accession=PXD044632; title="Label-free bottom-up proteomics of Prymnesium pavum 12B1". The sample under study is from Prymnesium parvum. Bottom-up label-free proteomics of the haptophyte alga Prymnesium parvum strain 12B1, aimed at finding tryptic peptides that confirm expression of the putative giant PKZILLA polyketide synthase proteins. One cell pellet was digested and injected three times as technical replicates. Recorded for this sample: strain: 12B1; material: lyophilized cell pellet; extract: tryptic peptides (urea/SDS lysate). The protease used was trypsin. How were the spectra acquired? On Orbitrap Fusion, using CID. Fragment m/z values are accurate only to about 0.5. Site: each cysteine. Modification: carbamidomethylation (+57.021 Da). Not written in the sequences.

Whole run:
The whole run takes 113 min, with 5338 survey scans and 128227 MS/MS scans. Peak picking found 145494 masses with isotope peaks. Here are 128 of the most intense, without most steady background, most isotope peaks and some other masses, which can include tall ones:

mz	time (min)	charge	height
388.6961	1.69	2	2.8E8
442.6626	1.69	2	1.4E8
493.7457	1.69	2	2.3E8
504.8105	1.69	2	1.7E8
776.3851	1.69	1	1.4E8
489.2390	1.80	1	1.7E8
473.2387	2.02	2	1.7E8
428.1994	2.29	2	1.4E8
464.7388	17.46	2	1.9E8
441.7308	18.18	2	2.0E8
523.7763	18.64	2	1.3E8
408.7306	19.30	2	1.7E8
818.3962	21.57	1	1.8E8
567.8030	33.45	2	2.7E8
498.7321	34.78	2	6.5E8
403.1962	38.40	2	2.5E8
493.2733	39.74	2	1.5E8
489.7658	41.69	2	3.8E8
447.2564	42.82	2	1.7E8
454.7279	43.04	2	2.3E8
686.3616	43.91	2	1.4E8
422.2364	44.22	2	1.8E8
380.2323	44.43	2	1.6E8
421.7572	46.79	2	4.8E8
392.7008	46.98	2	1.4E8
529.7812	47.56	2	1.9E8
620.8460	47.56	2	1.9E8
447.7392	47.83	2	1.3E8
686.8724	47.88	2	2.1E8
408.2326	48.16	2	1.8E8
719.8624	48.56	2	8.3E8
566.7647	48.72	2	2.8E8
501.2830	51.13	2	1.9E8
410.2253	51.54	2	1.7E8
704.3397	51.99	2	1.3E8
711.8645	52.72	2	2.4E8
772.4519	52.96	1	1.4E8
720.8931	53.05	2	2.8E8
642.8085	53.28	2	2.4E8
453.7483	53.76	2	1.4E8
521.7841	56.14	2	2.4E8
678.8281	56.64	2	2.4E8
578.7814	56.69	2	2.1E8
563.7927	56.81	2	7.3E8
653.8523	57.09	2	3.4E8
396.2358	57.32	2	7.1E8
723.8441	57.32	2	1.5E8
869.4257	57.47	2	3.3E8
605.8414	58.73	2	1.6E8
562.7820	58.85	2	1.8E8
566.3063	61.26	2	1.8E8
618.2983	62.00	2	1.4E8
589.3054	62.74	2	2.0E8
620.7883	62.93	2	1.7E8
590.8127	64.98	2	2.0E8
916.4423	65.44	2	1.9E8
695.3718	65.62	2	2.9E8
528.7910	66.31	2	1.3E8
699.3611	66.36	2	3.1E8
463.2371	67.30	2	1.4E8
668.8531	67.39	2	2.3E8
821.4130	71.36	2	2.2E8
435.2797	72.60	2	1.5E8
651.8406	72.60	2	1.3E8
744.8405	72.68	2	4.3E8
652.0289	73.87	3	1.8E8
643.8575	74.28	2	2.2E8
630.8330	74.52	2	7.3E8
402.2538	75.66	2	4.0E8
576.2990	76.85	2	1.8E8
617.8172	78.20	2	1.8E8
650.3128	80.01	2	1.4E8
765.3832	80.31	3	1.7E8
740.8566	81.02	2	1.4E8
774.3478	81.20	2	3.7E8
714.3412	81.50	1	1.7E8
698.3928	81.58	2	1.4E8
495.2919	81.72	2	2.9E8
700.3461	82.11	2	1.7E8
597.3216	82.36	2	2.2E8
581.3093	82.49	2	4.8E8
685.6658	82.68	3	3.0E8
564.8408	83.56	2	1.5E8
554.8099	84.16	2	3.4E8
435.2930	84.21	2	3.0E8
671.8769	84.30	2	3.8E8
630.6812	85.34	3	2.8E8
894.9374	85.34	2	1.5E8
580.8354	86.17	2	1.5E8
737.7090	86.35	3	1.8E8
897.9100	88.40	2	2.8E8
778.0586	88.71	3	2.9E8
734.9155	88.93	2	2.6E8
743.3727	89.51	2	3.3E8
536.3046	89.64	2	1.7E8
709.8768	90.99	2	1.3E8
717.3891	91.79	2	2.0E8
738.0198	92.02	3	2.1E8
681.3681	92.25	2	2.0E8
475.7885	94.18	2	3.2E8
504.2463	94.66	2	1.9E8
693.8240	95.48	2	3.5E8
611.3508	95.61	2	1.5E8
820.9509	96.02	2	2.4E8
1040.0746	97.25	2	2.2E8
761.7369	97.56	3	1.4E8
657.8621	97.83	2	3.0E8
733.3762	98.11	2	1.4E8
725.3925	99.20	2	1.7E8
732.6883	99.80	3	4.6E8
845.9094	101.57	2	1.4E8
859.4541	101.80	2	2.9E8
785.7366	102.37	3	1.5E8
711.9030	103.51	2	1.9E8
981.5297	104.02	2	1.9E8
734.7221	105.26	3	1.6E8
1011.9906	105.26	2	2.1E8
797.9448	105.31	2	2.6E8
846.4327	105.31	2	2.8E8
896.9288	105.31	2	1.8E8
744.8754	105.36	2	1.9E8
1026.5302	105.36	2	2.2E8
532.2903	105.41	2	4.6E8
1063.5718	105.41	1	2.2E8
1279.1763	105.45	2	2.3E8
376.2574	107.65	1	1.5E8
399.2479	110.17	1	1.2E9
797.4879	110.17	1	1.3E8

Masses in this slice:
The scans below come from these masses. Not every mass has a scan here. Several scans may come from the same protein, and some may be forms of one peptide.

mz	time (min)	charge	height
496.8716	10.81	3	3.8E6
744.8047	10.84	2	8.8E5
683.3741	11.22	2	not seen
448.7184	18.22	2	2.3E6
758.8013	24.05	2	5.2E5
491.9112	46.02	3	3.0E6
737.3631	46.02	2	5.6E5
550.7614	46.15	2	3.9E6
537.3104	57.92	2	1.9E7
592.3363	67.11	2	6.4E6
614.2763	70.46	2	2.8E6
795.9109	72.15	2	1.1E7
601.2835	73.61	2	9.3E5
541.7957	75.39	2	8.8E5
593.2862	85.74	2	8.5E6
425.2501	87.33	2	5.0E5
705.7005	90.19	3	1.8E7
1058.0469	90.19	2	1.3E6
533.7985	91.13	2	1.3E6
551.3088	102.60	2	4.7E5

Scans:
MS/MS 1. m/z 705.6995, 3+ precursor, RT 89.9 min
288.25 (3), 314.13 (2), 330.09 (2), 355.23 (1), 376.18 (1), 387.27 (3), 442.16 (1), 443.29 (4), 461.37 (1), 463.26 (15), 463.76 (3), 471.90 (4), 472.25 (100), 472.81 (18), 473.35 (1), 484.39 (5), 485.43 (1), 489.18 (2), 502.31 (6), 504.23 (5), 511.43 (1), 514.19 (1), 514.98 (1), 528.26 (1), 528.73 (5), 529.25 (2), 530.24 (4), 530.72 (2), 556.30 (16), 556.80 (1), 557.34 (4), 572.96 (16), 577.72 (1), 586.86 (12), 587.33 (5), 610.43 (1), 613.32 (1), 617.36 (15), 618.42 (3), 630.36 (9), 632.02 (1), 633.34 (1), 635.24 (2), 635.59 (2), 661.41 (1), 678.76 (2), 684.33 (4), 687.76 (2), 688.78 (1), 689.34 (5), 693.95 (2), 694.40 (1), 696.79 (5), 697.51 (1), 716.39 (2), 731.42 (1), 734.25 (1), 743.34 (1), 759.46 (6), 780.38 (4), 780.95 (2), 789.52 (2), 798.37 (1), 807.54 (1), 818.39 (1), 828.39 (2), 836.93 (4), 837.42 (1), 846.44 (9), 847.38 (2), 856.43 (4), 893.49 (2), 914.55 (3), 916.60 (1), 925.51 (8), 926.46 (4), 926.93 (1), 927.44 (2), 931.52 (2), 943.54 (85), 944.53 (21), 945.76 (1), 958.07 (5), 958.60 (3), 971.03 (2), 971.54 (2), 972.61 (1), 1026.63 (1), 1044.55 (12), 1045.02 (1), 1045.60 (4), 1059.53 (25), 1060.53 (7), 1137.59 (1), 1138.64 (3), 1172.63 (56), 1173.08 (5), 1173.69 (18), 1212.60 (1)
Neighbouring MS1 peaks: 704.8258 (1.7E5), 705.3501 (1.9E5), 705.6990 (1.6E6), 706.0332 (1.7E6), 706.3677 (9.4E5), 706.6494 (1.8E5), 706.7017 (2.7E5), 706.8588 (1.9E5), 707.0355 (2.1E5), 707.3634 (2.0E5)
Peak labels: [(288.25, "y2"), (387.27, "y3"), (502.31, "y4"), (630.36, "y5"), (759.46, "y6"), (846.44, "y7"), (943.54, "y8"), (472.25, "y8(2+)"), (528.73, "y9(2+)"), (716.39, "y12(2+)"), (780.38, "y13(2+)"), (836.93, "y14(2+)"), (893.49, "y15(2+)"), (958.07, "y16(2+)"), (330.09, "b3"), (443.29, "b4"), (556.30, "b5"), (684.33, "b6"), (1059.53, "b9"), (530.24, "b9(2+)"), (1172.63, "b10"), (586.86, "b10(2+)"), (914.55, "b16(2+)"), (971.03, "b17(2+)"), (484.39, "y4-H2O"), (925.51, "y8-H2O"), (485.43, "y4-H2O 13C"), (847.38, "y7 13C"), (944.53, "y8 13C"), (1060.53, "b9 13C")]
Call: AEELLKPDYLPSEQDVLR
Certainty: 99%
From: Uncharacterized protein (AB1Y20_019981, A0AB34JTT7)

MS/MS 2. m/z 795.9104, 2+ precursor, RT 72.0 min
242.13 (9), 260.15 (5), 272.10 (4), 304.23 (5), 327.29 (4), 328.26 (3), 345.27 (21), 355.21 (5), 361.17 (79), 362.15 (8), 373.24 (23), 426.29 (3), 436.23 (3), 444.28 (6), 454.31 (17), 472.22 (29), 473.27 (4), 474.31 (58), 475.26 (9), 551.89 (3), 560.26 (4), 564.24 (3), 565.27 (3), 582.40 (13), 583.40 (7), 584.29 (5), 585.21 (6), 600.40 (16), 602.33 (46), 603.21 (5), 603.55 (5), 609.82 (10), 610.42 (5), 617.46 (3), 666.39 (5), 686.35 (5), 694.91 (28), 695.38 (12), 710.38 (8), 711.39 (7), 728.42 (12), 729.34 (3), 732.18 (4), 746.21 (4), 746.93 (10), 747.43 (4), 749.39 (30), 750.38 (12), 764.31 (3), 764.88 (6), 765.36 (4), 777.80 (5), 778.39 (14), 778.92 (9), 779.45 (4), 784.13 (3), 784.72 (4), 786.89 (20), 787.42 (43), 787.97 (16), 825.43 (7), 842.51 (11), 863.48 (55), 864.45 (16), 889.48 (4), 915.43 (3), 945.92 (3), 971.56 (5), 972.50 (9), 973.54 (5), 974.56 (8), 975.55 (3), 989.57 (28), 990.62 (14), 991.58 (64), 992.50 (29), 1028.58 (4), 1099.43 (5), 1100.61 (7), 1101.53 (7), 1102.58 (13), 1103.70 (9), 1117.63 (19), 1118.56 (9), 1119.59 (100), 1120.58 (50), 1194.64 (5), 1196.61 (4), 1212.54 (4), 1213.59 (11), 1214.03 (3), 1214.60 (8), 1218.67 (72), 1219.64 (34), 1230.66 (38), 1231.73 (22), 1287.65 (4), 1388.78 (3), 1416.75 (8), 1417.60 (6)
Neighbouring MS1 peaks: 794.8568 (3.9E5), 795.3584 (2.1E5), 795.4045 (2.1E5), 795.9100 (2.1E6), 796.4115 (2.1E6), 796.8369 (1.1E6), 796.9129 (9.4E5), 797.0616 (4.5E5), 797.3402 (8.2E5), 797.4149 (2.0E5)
Peak labels: [(304.23, "y2"), (361.17, "y3"), (474.31, "y4"), (602.33, "y5"), (749.39, "y6"), (863.48, "y7"), (991.58, "y8"), (1119.59, "y9"), (1218.67, "y10"), (609.82, "y10(2+)"), (666.39, "y11(2+)"), (694.91, "y12(2+)"), (260.15, "b3"), (373.24, "b4"), (472.22, "b5"), (600.40, "b6"), (728.42, "b7"), (842.51, "b8"), (989.57, "b9"), (1117.63, "b10"), (1230.66, "b11"), (1287.65, "b12"), (1416.75, "b13"), (974.56, "y8-NH3"), (1101.53, "y9-H2O"), (1102.58, "y9-NH3"), (242.13, "b3-H2O"), (355.21, "b4-H2O"), (454.31, "b5-H2O"), (582.40, "b6-H2O"), (710.38, "b7-H2O"), (825.43, "b8-NH3"), (971.56, "b9-H2O"), (972.50, "b9-NH3"), (1100.61, "b10-NH3"), (1213.59, "b11-NH3"), (345.27, "a4"), (444.28, "a5"), (786.89, "parent-H2O(2+)"), (362.15, "y3 13C"), (473.27, "b5 13C"), (475.26, "y4 13C"), (603.21, "y5 13C"), (729.34, "b7 13C"), (750.38, "y6 13C"), (864.45, "y7 13C"), (975.55, "y8-NH3 13C"), (990.62, "b9 13C"), (992.50, "y8 13C"), (1103.70, "y9-NH3 13C"), (1118.56, "b10 13C"), (1120.58, "y9 13C"), (1219.64, "y10 13C"), (1231.73, "b11 13C"), (1417.60, "b13 13C")]
Call: TTGIVQQNFQIGER
Certainty: 99%
From: Uncharacterized protein (AB1Y20_019981, A0AB34JTT7)

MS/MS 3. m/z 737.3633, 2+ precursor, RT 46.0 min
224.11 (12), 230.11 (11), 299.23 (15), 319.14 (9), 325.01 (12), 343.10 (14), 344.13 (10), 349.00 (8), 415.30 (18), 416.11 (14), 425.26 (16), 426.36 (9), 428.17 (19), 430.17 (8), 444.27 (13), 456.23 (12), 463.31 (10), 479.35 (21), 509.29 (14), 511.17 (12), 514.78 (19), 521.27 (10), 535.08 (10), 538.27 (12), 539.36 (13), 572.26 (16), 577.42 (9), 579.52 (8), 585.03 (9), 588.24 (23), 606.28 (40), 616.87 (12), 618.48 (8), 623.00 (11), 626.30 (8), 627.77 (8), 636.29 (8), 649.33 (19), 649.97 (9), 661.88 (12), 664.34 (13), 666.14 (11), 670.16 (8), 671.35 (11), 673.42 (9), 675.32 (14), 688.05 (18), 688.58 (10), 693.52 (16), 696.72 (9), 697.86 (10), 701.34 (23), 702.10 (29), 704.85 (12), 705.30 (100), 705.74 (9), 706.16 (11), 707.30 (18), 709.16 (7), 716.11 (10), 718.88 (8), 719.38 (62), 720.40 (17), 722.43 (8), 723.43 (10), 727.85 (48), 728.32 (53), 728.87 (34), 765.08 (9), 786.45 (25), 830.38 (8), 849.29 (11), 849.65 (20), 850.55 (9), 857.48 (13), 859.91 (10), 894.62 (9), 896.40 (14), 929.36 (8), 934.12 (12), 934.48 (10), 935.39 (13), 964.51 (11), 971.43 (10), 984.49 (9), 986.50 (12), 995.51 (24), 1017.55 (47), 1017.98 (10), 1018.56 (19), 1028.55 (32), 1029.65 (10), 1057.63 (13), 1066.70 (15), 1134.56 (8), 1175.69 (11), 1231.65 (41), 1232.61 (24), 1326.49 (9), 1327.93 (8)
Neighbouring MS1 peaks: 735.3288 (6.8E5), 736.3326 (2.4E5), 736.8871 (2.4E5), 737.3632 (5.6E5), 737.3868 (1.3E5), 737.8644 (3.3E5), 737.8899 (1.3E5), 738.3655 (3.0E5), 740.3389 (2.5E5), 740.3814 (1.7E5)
Peak labels: [(479.35, "y5"), (649.33, "y7"), (786.45, "y8"), (857.48, "y9"), (971.43, "y10"), (1028.55, "y11"), (514.78, "y11(2+)"), (1175.69, "y12"), (702.10, "y14(2+)"), (299.23, "b3"), (896.40, "b9"), (995.51, "b10"), (428.17, "b4-H2O"), (671.35, "b7-NH3"), (728.32, "parent-H2O(2+)"), (1029.65, "y11 13C")]
Call: ANLFGNAHAVAGGM[+15.9949]K
Certainty: 99%
From: Uncharacterized protein (AB1Y20_019981, A0AB34JTT7)

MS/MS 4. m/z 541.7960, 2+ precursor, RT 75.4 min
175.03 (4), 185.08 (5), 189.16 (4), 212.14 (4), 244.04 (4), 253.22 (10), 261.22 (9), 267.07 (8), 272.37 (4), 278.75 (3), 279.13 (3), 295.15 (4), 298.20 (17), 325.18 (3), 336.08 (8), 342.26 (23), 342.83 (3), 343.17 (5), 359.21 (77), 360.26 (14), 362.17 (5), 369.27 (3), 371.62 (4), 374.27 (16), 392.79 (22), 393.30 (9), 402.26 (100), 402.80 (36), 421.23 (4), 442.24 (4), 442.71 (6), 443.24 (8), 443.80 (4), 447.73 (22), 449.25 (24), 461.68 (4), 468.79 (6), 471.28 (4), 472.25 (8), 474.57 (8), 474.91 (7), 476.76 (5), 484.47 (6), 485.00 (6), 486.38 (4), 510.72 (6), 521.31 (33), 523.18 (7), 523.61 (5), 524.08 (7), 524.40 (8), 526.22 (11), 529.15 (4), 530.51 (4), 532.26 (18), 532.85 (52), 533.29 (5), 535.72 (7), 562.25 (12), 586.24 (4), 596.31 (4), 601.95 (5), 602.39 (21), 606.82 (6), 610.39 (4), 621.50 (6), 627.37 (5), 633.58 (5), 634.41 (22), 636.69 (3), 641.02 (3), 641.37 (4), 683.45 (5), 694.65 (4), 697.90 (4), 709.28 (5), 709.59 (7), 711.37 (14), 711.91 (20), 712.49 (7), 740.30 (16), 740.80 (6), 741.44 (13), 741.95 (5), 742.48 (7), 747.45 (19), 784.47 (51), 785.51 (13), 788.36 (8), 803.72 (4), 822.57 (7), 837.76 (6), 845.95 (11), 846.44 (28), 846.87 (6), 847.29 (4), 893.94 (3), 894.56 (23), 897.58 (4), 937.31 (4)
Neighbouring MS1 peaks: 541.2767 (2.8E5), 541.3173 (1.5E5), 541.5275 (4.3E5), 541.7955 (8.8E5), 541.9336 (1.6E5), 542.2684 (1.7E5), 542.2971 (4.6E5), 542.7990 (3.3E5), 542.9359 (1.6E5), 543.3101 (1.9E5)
Peak labels: [(261.22, "y2"), (374.27, "y3"), (521.31, "y4"), (634.41, "y5"), (747.45, "y6"), (894.56, "y7"), (447.73, "y7(2+)"), (189.16, "b2"), (336.08, "b3"), (449.25, "b4"), (562.25, "b5"), (709.28, "b6"), (532.85, "parent-H2O(2+)")]
Call: TSM[+15.9949]ILFLNK
Certainty: 99%
From: Uncharacterized protein (AB1Y20_019981, A0AB34JTT7)

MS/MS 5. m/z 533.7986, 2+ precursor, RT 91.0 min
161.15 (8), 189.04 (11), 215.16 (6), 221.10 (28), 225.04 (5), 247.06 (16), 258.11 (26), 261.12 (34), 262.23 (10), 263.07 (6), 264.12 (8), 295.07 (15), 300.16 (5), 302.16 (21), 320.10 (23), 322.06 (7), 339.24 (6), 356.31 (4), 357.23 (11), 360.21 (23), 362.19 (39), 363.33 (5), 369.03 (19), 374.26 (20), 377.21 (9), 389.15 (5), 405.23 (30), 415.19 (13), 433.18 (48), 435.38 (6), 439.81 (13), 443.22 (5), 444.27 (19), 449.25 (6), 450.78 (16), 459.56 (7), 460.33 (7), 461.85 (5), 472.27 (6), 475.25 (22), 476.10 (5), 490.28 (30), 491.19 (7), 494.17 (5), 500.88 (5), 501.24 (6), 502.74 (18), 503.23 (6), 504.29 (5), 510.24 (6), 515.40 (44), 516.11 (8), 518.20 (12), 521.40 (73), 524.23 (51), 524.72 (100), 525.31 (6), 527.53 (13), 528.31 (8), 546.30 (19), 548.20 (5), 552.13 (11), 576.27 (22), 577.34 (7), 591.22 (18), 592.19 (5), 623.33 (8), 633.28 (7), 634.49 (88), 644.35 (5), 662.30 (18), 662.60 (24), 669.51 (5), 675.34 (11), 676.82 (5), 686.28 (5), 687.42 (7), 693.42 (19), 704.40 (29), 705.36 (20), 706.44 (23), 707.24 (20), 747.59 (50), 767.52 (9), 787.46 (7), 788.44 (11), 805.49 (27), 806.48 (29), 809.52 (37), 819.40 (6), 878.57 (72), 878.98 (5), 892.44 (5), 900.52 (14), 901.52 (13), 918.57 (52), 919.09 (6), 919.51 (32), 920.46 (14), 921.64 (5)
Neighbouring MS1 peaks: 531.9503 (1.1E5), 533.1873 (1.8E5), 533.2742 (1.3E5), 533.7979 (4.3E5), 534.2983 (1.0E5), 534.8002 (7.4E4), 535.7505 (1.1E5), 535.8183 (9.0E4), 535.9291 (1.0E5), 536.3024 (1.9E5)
Against scan 4, this peptide measures about 15.99 Da lighter. Shared peaks include that scan's b2, y2, y3, y4, y5 and y6. Shifted by that mass: scan 4's b3 to 320.10, b4 to 433.18, b5 to 546.30, b6 to 693.42, y7 to 878.57.
Peak labels: [(261.12, "y2"), (374.26, "y3"), (521.40, "y4"), (634.49, "y5"), (747.59, "y6"), (878.57, "y7"), (439.81, "y7(2+)"), (189.04, "b2"), (320.10, "b3"), (433.18, "b4"), (546.30, "b5"), (693.42, "b6"), (806.48, "b7"), (356.31, "y3-H2O"), (357.23, "y3-NH3"), (302.16, "b3-H2O"), (415.19, "b4-H2O"), (675.34, "b6-H2O"), (788.44, "b7-H2O"), (161.15, "a2"), (524.72, "parent-H2O(2+)")]
Call: TSMILFLNK
Certainty: 99%
From: Uncharacterized protein (AB1Y20_019981, A0AB34JTT7)

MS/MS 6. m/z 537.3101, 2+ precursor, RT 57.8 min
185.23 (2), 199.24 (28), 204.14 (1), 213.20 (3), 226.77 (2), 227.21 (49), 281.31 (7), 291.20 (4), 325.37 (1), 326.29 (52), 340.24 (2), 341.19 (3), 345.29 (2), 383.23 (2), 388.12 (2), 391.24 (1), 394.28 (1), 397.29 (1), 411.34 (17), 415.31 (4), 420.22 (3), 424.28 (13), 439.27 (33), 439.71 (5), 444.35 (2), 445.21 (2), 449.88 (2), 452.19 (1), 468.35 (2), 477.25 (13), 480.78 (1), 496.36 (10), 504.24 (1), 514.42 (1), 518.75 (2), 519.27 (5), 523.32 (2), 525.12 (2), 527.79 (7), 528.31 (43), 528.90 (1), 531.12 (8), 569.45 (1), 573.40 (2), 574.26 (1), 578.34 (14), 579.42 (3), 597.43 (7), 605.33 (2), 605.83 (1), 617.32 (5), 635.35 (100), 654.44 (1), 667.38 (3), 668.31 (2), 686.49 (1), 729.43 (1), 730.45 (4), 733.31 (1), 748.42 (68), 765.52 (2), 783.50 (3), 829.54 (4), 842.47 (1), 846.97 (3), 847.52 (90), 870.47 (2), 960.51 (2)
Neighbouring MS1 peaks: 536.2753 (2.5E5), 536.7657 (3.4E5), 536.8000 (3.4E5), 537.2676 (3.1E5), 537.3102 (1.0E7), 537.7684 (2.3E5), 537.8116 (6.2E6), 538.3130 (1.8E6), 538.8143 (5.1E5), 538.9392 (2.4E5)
Peak labels: [(291.20, "y3"), (420.22, "y4"), (477.25, "y5"), (578.34, "y6"), (635.35, "y7"), (748.42, "y8"), (847.52, "y9"), (424.28, "y9(2+)"), (227.21, "b2"), (326.29, "b3"), (439.27, "b4"), (496.36, "b5"), (597.43, "b6"), (783.50, "b8"), (617.32, "y7-H2O"), (730.45, "y8-H2O"), (829.54, "y9-H2O"), (415.31, "y9-H2O(2+)"), (199.24, "a2"), (411.34, "a4"), (468.35, "a5"), (528.31, "parent-H2O(2+)")]
Call: LLVLGTGESGK
Certainty: 99%
From: Uncharacterized protein (AB1Y20_019981, A0AB34JTT7)

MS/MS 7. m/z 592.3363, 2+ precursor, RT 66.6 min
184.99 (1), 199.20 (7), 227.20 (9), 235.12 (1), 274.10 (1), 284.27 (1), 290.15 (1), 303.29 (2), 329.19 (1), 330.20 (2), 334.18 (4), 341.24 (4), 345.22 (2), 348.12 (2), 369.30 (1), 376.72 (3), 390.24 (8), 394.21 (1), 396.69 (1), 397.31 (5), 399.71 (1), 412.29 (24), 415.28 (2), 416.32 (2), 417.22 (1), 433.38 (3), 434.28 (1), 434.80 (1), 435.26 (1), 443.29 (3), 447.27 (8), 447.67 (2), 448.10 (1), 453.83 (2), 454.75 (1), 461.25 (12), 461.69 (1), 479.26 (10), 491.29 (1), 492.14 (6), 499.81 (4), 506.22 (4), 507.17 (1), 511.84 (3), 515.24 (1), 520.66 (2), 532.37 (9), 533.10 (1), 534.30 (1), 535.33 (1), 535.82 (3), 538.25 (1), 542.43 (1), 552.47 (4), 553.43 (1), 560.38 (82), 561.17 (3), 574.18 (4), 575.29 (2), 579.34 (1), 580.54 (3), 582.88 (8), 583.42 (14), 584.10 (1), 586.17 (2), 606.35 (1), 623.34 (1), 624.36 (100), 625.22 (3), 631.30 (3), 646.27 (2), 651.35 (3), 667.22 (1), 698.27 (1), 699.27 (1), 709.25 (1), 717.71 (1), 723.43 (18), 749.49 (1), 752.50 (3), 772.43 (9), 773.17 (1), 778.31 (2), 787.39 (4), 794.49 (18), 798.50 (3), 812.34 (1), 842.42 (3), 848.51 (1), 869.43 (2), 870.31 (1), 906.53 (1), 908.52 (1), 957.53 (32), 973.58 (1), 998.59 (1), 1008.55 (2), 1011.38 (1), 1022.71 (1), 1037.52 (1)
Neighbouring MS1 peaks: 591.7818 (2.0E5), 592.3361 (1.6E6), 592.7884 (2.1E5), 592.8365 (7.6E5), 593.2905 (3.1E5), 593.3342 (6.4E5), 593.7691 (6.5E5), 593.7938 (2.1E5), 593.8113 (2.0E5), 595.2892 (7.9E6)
Peak labels: [(412.29, "y4"), (624.36, "y6"), (723.43, "y7"), (794.49, "y8"), (957.53, "y9"), (479.26, "y9(2+)"), (535.82, "y10(2+)"), (227.20, "b2"), (390.24, "b3"), (461.25, "b4"), (560.38, "b5"), (772.43, "b7"), (869.43, "b8"), (443.29, "b4-H2O"), (199.20, "a2"), (433.38, "a4"), (532.37, "a5"), (583.42, "parent-H2O(2+)"), (625.22, "y6 13C"), (870.31, "b8 13C")]
Call: ILYAVPDPPAK
Certainty: 99%
From: Uncharacterized protein (AB1Y20_019981, A0AB34JTT7)

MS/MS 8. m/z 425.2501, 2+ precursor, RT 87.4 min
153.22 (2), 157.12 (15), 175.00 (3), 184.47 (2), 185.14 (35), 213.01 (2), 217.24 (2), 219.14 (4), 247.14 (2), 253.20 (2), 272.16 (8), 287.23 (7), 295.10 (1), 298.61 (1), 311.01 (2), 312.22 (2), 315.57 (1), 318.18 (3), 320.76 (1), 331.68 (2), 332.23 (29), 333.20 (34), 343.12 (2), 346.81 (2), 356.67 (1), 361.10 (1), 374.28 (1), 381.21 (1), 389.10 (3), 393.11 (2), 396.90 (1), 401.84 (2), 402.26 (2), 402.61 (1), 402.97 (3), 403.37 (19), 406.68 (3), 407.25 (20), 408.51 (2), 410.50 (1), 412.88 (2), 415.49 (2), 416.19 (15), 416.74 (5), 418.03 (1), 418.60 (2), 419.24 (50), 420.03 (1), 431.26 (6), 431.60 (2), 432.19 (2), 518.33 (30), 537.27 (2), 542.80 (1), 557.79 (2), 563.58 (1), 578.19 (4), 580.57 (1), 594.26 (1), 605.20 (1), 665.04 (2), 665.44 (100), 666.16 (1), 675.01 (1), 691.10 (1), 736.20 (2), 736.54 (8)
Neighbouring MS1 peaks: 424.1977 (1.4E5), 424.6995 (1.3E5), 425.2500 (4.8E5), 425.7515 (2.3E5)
Peak labels: [(175.00, "y1"), (272.16, "y2"), (419.24, "y3"), (518.33, "y4"), (665.44, "y5"), (333.20, "y5(2+)"), (736.54, "y6"), (185.14, "b2"), (332.23, "b3"), (431.26, "b4"), (402.26, "y3-NH3"), (403.37, "a4"), (157.12, "a2 or y1-H2O"), (416.19, "parent-H2O(2+)")]
Call: LAFVFPR
Certainty: 99%
From: UFSP1/2/DUB catalytic domain-containing protein (AB1Y20_004441, A0AB34IW88)

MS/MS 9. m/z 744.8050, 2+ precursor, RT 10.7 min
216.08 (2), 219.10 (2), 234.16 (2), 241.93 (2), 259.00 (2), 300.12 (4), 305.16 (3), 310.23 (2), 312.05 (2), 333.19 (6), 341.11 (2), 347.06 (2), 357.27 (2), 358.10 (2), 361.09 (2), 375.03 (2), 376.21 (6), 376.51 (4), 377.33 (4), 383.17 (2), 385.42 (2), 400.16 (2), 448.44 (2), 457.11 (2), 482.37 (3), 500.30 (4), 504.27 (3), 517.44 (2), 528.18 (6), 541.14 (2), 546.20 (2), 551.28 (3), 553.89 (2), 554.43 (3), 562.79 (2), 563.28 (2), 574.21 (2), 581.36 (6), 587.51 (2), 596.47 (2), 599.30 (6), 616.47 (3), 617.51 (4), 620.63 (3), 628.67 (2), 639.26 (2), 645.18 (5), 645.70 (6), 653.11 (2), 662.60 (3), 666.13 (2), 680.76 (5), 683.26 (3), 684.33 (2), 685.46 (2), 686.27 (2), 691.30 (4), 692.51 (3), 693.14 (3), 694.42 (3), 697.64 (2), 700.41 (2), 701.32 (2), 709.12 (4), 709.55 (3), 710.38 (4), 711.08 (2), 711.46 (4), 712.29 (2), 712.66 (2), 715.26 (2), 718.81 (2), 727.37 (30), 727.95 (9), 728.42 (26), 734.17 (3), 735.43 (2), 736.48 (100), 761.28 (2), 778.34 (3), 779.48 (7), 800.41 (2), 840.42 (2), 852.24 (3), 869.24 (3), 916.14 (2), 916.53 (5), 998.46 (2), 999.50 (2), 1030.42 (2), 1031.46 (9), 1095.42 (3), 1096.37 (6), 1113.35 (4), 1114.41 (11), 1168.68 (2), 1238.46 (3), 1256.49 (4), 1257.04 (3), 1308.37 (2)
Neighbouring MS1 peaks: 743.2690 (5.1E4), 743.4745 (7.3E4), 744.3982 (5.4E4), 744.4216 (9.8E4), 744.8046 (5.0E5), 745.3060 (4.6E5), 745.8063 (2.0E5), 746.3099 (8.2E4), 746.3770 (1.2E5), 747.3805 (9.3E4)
Peak labels: [(305.16, "y3"), (376.21, "y4"), (691.30, "y7"), (778.34, "y8"), (1030.42, "y10"), (869.24, "b8"), (1113.35, "b10"), (358.10, "y4-H2O"), (312.05, "b3-H2O"), (693.14, "b6-H2O"), (1095.42, "b10-H2O"), (683.26, "a6")]
Call: EAEEDHSAEDAASK
Certainty: 99%
From: Uncharacterized protein (AB1Y20_019981, A0AB34JTT7)

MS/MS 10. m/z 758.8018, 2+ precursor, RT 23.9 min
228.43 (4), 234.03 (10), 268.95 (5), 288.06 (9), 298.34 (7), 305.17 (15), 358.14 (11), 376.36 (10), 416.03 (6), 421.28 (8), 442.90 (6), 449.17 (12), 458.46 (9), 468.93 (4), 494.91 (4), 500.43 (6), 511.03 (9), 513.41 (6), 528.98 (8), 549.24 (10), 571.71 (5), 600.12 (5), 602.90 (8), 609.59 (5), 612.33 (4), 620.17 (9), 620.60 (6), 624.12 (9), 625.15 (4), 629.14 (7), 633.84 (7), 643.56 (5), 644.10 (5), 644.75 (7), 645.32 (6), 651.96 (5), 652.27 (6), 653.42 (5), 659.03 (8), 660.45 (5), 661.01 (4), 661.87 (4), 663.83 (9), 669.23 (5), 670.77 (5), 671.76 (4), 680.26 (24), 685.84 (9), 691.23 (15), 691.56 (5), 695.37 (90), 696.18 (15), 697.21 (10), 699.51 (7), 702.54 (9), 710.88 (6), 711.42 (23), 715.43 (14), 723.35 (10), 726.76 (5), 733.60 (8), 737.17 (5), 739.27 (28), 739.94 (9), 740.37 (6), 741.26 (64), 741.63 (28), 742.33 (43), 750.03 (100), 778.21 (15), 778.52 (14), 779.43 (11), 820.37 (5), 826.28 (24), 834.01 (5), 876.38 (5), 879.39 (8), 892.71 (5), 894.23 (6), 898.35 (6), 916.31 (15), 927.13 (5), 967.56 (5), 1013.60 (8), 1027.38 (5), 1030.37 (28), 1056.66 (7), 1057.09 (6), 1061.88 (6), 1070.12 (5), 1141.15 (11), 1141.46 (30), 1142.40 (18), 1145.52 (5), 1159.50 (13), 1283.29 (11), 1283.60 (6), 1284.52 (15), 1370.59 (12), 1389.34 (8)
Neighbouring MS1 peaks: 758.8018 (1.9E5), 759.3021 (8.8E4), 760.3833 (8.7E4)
Against scan 9, the neutral mass is about 27.99 Da heavier. Shared peaks include scan 9's y3, y4, y7, y8 and y10. Shifted by that mass: scan 9's b10 to 1141.46.
Peak labels: [(234.03, "y2"), (305.17, "y3"), (376.36, "y4"), (620.17, "y6"), (691.23, "y7"), (778.21, "y8"), (458.46, "y9(2+)"), (1030.37, "y10"), (1159.50, "y11"), (680.26, "y13(2+)"), (358.14, "b3"), (739.27, "b6"), (826.28, "b7"), (1141.46, "b10"), (1283.29, "b12"), (1370.59, "b13"), (685.84, "b13(2+)"), (288.06, "y3-NH3"), (898.35, "y9-NH3"), (879.39, "b8-H2O"), (449.17, "b8(2+) or y9-H2O(2+)"), (750.03, "parent-H2O(2+)"), (1142.40, "b10 13C")]
Call: [+27.9949]-EAEEDHSAEDAASK
Certainty: 90%
From: Uncharacterized protein (AB1Y20_019981, A0AB34JTT7)

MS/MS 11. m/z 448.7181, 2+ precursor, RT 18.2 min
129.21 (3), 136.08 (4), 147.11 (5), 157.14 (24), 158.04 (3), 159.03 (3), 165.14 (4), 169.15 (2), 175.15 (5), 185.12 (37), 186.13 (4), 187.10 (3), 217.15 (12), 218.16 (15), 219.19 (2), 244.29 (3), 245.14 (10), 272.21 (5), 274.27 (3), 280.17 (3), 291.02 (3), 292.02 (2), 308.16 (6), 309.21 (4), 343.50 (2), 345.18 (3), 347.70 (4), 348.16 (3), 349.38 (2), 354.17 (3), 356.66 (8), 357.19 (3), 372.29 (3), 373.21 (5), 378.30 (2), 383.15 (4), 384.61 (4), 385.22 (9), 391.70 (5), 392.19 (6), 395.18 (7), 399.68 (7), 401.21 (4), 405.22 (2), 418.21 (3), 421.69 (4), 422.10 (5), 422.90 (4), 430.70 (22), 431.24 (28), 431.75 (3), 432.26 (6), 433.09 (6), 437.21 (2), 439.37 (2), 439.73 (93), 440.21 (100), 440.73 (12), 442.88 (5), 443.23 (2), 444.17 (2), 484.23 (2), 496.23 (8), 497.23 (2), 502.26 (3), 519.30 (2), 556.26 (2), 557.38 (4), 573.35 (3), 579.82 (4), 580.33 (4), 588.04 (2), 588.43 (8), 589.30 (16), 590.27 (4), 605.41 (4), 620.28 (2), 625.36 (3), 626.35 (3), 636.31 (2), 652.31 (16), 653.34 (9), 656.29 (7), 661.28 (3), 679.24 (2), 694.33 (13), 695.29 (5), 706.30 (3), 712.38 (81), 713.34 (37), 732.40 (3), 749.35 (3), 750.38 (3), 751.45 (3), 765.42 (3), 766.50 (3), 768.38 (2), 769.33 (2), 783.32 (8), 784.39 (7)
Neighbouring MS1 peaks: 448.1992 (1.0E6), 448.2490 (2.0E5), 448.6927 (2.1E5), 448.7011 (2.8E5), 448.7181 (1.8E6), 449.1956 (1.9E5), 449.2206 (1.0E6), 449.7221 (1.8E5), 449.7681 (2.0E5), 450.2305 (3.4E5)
Peak labels: none made
Call: no peptide assigned

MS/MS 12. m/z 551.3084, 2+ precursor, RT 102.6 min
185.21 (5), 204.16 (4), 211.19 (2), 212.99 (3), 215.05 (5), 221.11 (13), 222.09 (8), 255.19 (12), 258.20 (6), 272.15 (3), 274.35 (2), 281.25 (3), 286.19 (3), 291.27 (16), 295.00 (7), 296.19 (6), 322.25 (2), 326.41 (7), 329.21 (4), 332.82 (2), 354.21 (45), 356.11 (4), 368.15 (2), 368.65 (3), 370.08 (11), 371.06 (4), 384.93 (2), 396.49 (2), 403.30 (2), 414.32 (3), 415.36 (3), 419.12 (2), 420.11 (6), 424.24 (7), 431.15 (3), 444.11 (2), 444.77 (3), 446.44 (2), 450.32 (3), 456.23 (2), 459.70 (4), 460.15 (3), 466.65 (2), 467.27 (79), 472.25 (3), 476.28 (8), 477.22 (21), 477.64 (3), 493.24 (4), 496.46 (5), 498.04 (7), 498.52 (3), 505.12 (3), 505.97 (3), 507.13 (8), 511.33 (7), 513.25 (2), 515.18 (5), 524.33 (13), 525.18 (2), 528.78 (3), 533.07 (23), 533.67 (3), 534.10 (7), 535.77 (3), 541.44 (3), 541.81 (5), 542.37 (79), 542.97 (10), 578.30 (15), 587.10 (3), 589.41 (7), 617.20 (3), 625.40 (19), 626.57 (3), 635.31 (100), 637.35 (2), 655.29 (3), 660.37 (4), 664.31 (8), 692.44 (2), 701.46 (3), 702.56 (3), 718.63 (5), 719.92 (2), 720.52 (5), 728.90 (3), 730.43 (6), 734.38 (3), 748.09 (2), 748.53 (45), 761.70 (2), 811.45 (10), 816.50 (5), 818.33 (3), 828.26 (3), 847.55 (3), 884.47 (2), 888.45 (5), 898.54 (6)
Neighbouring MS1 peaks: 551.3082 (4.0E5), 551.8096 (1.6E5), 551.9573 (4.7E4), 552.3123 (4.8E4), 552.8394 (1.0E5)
Against scan 6, this peptide measures about 28.00 Da heavier. The peaks in common include that scan's y3, y5, y6, y7, y8 and y9. Moved by the same mass: that scan's b2 to 255.19, b3 to 354.21, b4 to 467.27, b5 to 524.33, b6 to 625.40.
Peak labels: [(204.16, "y2"), (291.27, "y3"), (477.22, "y5"), (578.30, "y6"), (635.31, "y7"), (748.53, "y8"), (847.55, "y9"), (255.19, "b2"), (354.21, "b3"), (467.27, "b4"), (524.33, "b5"), (625.40, "b6"), (811.45, "b8"), (898.54, "b9"), (730.43, "y8-H2O"), (664.31, "b7-H2O"), (542.37, "parent-H2O(2+)"), (525.18, "b5 13C"), (626.57, "b6 13C")]
Call: [+27.9949]-LLVLGTGESGK
Certainty: 90%
From: Uncharacterized protein (AB1Y20_019981, A0AB34JTT7)

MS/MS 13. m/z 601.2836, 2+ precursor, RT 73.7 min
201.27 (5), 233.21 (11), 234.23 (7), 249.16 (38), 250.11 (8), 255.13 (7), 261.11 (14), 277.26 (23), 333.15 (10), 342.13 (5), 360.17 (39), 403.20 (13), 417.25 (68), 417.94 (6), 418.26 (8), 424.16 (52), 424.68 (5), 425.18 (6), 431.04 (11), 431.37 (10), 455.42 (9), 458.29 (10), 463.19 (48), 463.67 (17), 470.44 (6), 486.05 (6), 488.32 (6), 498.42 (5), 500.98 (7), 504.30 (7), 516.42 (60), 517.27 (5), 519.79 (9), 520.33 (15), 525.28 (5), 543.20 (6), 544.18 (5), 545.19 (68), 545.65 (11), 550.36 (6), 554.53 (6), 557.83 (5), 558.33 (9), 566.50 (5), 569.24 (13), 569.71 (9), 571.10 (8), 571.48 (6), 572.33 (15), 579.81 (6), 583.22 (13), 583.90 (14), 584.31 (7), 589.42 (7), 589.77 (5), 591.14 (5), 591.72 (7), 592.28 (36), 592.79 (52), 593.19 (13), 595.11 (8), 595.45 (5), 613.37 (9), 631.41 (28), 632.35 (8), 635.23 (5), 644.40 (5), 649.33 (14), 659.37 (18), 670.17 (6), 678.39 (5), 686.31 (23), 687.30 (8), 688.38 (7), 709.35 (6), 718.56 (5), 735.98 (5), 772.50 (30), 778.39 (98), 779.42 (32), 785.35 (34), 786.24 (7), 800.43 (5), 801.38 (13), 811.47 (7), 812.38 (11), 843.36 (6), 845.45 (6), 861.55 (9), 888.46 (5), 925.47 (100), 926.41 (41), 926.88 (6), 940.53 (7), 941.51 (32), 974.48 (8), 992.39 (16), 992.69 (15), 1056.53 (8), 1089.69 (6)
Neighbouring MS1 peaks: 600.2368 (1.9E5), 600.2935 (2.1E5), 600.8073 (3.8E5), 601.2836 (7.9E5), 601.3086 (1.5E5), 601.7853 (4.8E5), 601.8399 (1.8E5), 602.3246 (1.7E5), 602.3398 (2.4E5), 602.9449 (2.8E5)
Peak labels: [(360.17, "y3"), (417.25, "y4"), (516.42, "y5"), (631.41, "y6"), (778.39, "y7"), (925.47, "y8"), (463.19, "y8(2+)"), (519.79, "y9(2+)"), (277.26, "b2"), (424.16, "b3"), (686.31, "b5"), (785.35, "b6"), (613.37, "y6-H2O"), (249.16, "a2"), (543.20, "a4"), (592.28, "parent-H2O(2+)"), (517.27, "y5 13C"), (632.35, "y6 13C"), (687.30, "b5 13C"), (779.42, "y7 13C"), (786.24, "b6 13C"), (926.41, "y8 13C")]
Call: YLM[+15.9949]FDVGGQR
Certainty: 99%
From: Uncharacterized protein (AB1Y20_019981, A0AB34JTT7)

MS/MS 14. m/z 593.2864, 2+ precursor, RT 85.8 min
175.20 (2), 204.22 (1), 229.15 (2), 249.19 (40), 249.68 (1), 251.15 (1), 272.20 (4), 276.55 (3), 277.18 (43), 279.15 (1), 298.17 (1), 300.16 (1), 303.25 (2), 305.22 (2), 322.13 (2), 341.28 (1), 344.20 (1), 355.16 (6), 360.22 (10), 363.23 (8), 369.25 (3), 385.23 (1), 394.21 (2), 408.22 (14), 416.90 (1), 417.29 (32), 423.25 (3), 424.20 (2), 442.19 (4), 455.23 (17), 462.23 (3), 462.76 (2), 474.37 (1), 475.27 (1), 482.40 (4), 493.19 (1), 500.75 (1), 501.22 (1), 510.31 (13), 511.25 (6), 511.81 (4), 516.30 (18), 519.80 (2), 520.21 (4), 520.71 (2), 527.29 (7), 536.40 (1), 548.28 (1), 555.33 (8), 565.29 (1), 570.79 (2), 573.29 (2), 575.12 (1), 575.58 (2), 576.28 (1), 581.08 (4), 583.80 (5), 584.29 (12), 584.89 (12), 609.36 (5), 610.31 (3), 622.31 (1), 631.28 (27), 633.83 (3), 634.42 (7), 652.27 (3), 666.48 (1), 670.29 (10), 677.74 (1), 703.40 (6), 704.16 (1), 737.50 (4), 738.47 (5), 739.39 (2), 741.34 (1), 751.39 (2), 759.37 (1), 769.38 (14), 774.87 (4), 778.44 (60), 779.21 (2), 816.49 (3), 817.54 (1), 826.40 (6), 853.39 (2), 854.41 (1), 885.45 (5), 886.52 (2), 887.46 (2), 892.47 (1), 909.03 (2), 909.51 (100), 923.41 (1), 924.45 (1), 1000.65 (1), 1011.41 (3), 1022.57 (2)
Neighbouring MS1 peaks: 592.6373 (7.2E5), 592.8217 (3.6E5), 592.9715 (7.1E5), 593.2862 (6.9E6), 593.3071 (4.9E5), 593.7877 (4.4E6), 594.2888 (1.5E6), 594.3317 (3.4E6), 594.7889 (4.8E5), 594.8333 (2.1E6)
Compared with scan 13, this peptide measures about 15.99 Da lighter. Shared peaks include scan 13's b2, y3, y4, y5, y6 and y7. Shifted by that mass, divided by the ion's charge: that scan's b3 to 408.22, b5 to 670.29, b6 to 769.38, y8 to 909.51, y8(2+) to 455.23.
Peak labels: [(175.20, "y1"), (303.25, "y2"), (360.22, "y3"), (417.29, "y4"), (516.30, "y5"), (631.28, "y6"), (778.44, "y7"), (909.51, "y8"), (455.23, "y8(2+)"), (1022.57, "y9"), (511.81, "y9(2+)"), (277.18, "b2"), (408.22, "b3"), (555.33, "b4"), (670.29, "b5"), (769.38, "b6"), (826.40, "b7"), (1011.41, "b9"), (652.27, "b5-H2O"), (751.39, "b6-H2O"), (249.19, "a2"), (527.29, "a4"), (584.29, "parent-H2O(2+)")]
Call: YLMFDVGGQR
Certainty: 99%
From: Uncharacterized protein (AB1Y20_019981, A0AB34JTT7)

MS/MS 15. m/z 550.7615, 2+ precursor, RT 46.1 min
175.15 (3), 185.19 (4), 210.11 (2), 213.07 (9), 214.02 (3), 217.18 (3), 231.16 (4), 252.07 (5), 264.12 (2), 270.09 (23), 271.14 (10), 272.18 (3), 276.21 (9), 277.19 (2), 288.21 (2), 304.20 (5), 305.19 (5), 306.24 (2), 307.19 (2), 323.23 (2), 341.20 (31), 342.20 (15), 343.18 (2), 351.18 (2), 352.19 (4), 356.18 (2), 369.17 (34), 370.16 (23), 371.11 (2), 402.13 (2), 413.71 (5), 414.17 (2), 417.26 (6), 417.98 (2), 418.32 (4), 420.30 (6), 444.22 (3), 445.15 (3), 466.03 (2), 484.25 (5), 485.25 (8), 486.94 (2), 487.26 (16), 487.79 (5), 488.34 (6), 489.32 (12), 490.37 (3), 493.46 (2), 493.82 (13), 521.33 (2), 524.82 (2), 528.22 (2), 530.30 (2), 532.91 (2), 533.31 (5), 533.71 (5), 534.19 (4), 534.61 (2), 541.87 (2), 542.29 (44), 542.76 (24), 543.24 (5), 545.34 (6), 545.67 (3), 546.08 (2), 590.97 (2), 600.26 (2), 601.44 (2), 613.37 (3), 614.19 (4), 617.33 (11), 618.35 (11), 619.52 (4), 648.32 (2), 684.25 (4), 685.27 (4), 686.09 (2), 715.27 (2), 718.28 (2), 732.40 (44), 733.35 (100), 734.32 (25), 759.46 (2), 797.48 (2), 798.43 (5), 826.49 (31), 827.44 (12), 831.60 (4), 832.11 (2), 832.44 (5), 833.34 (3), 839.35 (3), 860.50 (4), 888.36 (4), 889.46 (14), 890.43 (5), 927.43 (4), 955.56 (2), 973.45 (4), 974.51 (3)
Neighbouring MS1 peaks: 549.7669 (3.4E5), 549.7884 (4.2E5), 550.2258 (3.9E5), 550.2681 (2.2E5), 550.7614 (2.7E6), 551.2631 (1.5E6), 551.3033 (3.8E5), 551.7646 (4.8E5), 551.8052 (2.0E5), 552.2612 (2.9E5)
Peak labels: [(175.15, "y1"), (304.20, "y2"), (417.26, "y3"), (617.33, "y5"), (732.40, "y6"), (888.36, "y8"), (213.07, "b2"), (270.09, "b3"), (369.17, "b4"), (484.25, "b5"), (613.37, "b6"), (684.25, "b7"), (252.07, "b3-H2O"), (185.19, "a2"), (341.20, "a4")]
Call: DPGVDEAIER
Certainty: 99%
From: Uncharacterized protein (AB1Y20_019981, A0AB34JTT7)

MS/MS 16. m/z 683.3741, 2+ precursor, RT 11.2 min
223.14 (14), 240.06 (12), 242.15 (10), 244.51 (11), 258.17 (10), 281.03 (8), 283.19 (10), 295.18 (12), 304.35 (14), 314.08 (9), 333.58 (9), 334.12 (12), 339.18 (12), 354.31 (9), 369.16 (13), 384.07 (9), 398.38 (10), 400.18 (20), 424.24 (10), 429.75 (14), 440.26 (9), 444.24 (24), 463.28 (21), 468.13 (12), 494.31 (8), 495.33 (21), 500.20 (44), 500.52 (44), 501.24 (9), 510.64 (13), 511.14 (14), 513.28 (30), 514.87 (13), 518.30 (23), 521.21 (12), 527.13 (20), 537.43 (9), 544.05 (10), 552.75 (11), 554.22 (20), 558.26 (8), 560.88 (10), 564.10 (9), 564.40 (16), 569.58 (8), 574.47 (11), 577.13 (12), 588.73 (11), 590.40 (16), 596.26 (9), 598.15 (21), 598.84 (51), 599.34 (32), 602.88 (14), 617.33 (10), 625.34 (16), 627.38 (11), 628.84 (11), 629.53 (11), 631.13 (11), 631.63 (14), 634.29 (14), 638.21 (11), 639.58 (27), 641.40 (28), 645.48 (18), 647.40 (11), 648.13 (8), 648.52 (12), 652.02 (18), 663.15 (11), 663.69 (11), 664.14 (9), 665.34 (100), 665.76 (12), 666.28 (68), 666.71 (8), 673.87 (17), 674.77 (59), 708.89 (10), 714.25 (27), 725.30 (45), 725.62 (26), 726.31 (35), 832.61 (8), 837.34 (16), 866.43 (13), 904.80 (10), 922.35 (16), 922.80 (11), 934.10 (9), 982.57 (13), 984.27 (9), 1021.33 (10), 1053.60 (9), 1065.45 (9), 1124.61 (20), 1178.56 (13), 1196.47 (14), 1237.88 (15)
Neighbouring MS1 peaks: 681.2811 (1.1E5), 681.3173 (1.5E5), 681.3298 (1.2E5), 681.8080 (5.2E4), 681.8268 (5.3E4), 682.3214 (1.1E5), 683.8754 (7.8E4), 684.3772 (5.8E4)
Peak labels: [(500.52, "y4"), (725.30, "y6"), (982.57, "y8"), (1053.60, "y9"), (1124.61, "y10"), (242.15, "b3"), (384.07, "b5"), (513.28, "b6"), (641.40, "b7"), (866.43, "b9"), (258.17, "y2-NH3"), (295.18, "b4-H2O"), (495.33, "b6-H2O"), (674.77, "parent-H2O(2+)")]
Call: AVAAAEQPKPQQK
Certainty: 99%
From: Saposin B-type domain-containing protein (AB1Y20_019205, A0AB34JTT4)

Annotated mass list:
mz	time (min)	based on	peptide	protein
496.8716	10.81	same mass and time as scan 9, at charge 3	EAEEDHSAEDAASK	Uncharacterized protein (A0AB34JTT7)
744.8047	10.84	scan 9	EAEEDHSAEDAASK	Uncharacterized protein (A0AB34JTT7)
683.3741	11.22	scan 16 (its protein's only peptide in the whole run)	AVAAAEQPKPQQK	Saposin B-type domain-containing protein (A0AB34JTT4) (rests on one peptide)
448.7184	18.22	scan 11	unlabelled	-
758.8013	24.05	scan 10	[+27.9949]-EAEEDHSAEDAASK	Uncharacterized protein (A0AB34JTT7)
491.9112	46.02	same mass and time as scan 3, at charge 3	ANLFGNAHAVAGGM[+15.9949]K	Uncharacterized protein (A0AB34JTT7)
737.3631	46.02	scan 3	ANLFGNAHAVAGGM[+15.9949]K	Uncharacterized protein (A0AB34JTT7)
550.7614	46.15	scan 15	DPGVDEAIER	Uncharacterized protein (A0AB34JTT7)
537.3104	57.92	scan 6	LLVLGTGESGK	Uncharacterized protein (A0AB34JTT7)
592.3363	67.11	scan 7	ILYAVPDPPAK	Uncharacterized protein (A0AB34JTT7)
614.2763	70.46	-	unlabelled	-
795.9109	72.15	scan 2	TTGIVQQNFQIGER	Uncharacterized protein (A0AB34JTT7)
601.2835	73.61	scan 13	YLM[+15.9949]FDVGGQR	Uncharacterized protein (A0AB34JTT7)
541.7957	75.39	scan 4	TSM[+15.9949]ILFLNK	Uncharacterized protein (A0AB34JTT7)
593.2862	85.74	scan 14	YLMFDVGGQR	Uncharacterized protein (A0AB34JTT7)
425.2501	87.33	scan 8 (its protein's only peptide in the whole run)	LAFVFPR	UFSP1/2/DUB catalytic domain-containing protein (A0AB34IW88) (rests on one peptide)
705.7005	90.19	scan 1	AEELLKPDYLPSEQDVLR	Uncharacterized protein (A0AB34JTT7)
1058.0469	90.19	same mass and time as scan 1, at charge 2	AEELLKPDYLPSEQDVLR	Uncharacterized protein (A0AB34JTT7)
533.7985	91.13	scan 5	TSMILFLNK	Uncharacterized protein (A0AB34JTT7)
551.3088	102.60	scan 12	[+27.9949]-LLVLGTGESGK	Uncharacterized protein (A0AB34JTT7)

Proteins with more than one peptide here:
- Scans 1, 2, 3, 4, 5, 6, 7, 9, 10, 12, 13, 14 and 15: 9 peptides of Uncharacterized protein (AB1Y20_019981, A0AB34JTT7). These scans cover residues 8-21, 40-50, 59-69, 76-90, 133-142, 159-176, 181-194, 196-205 and 262-270 of its 876 residues.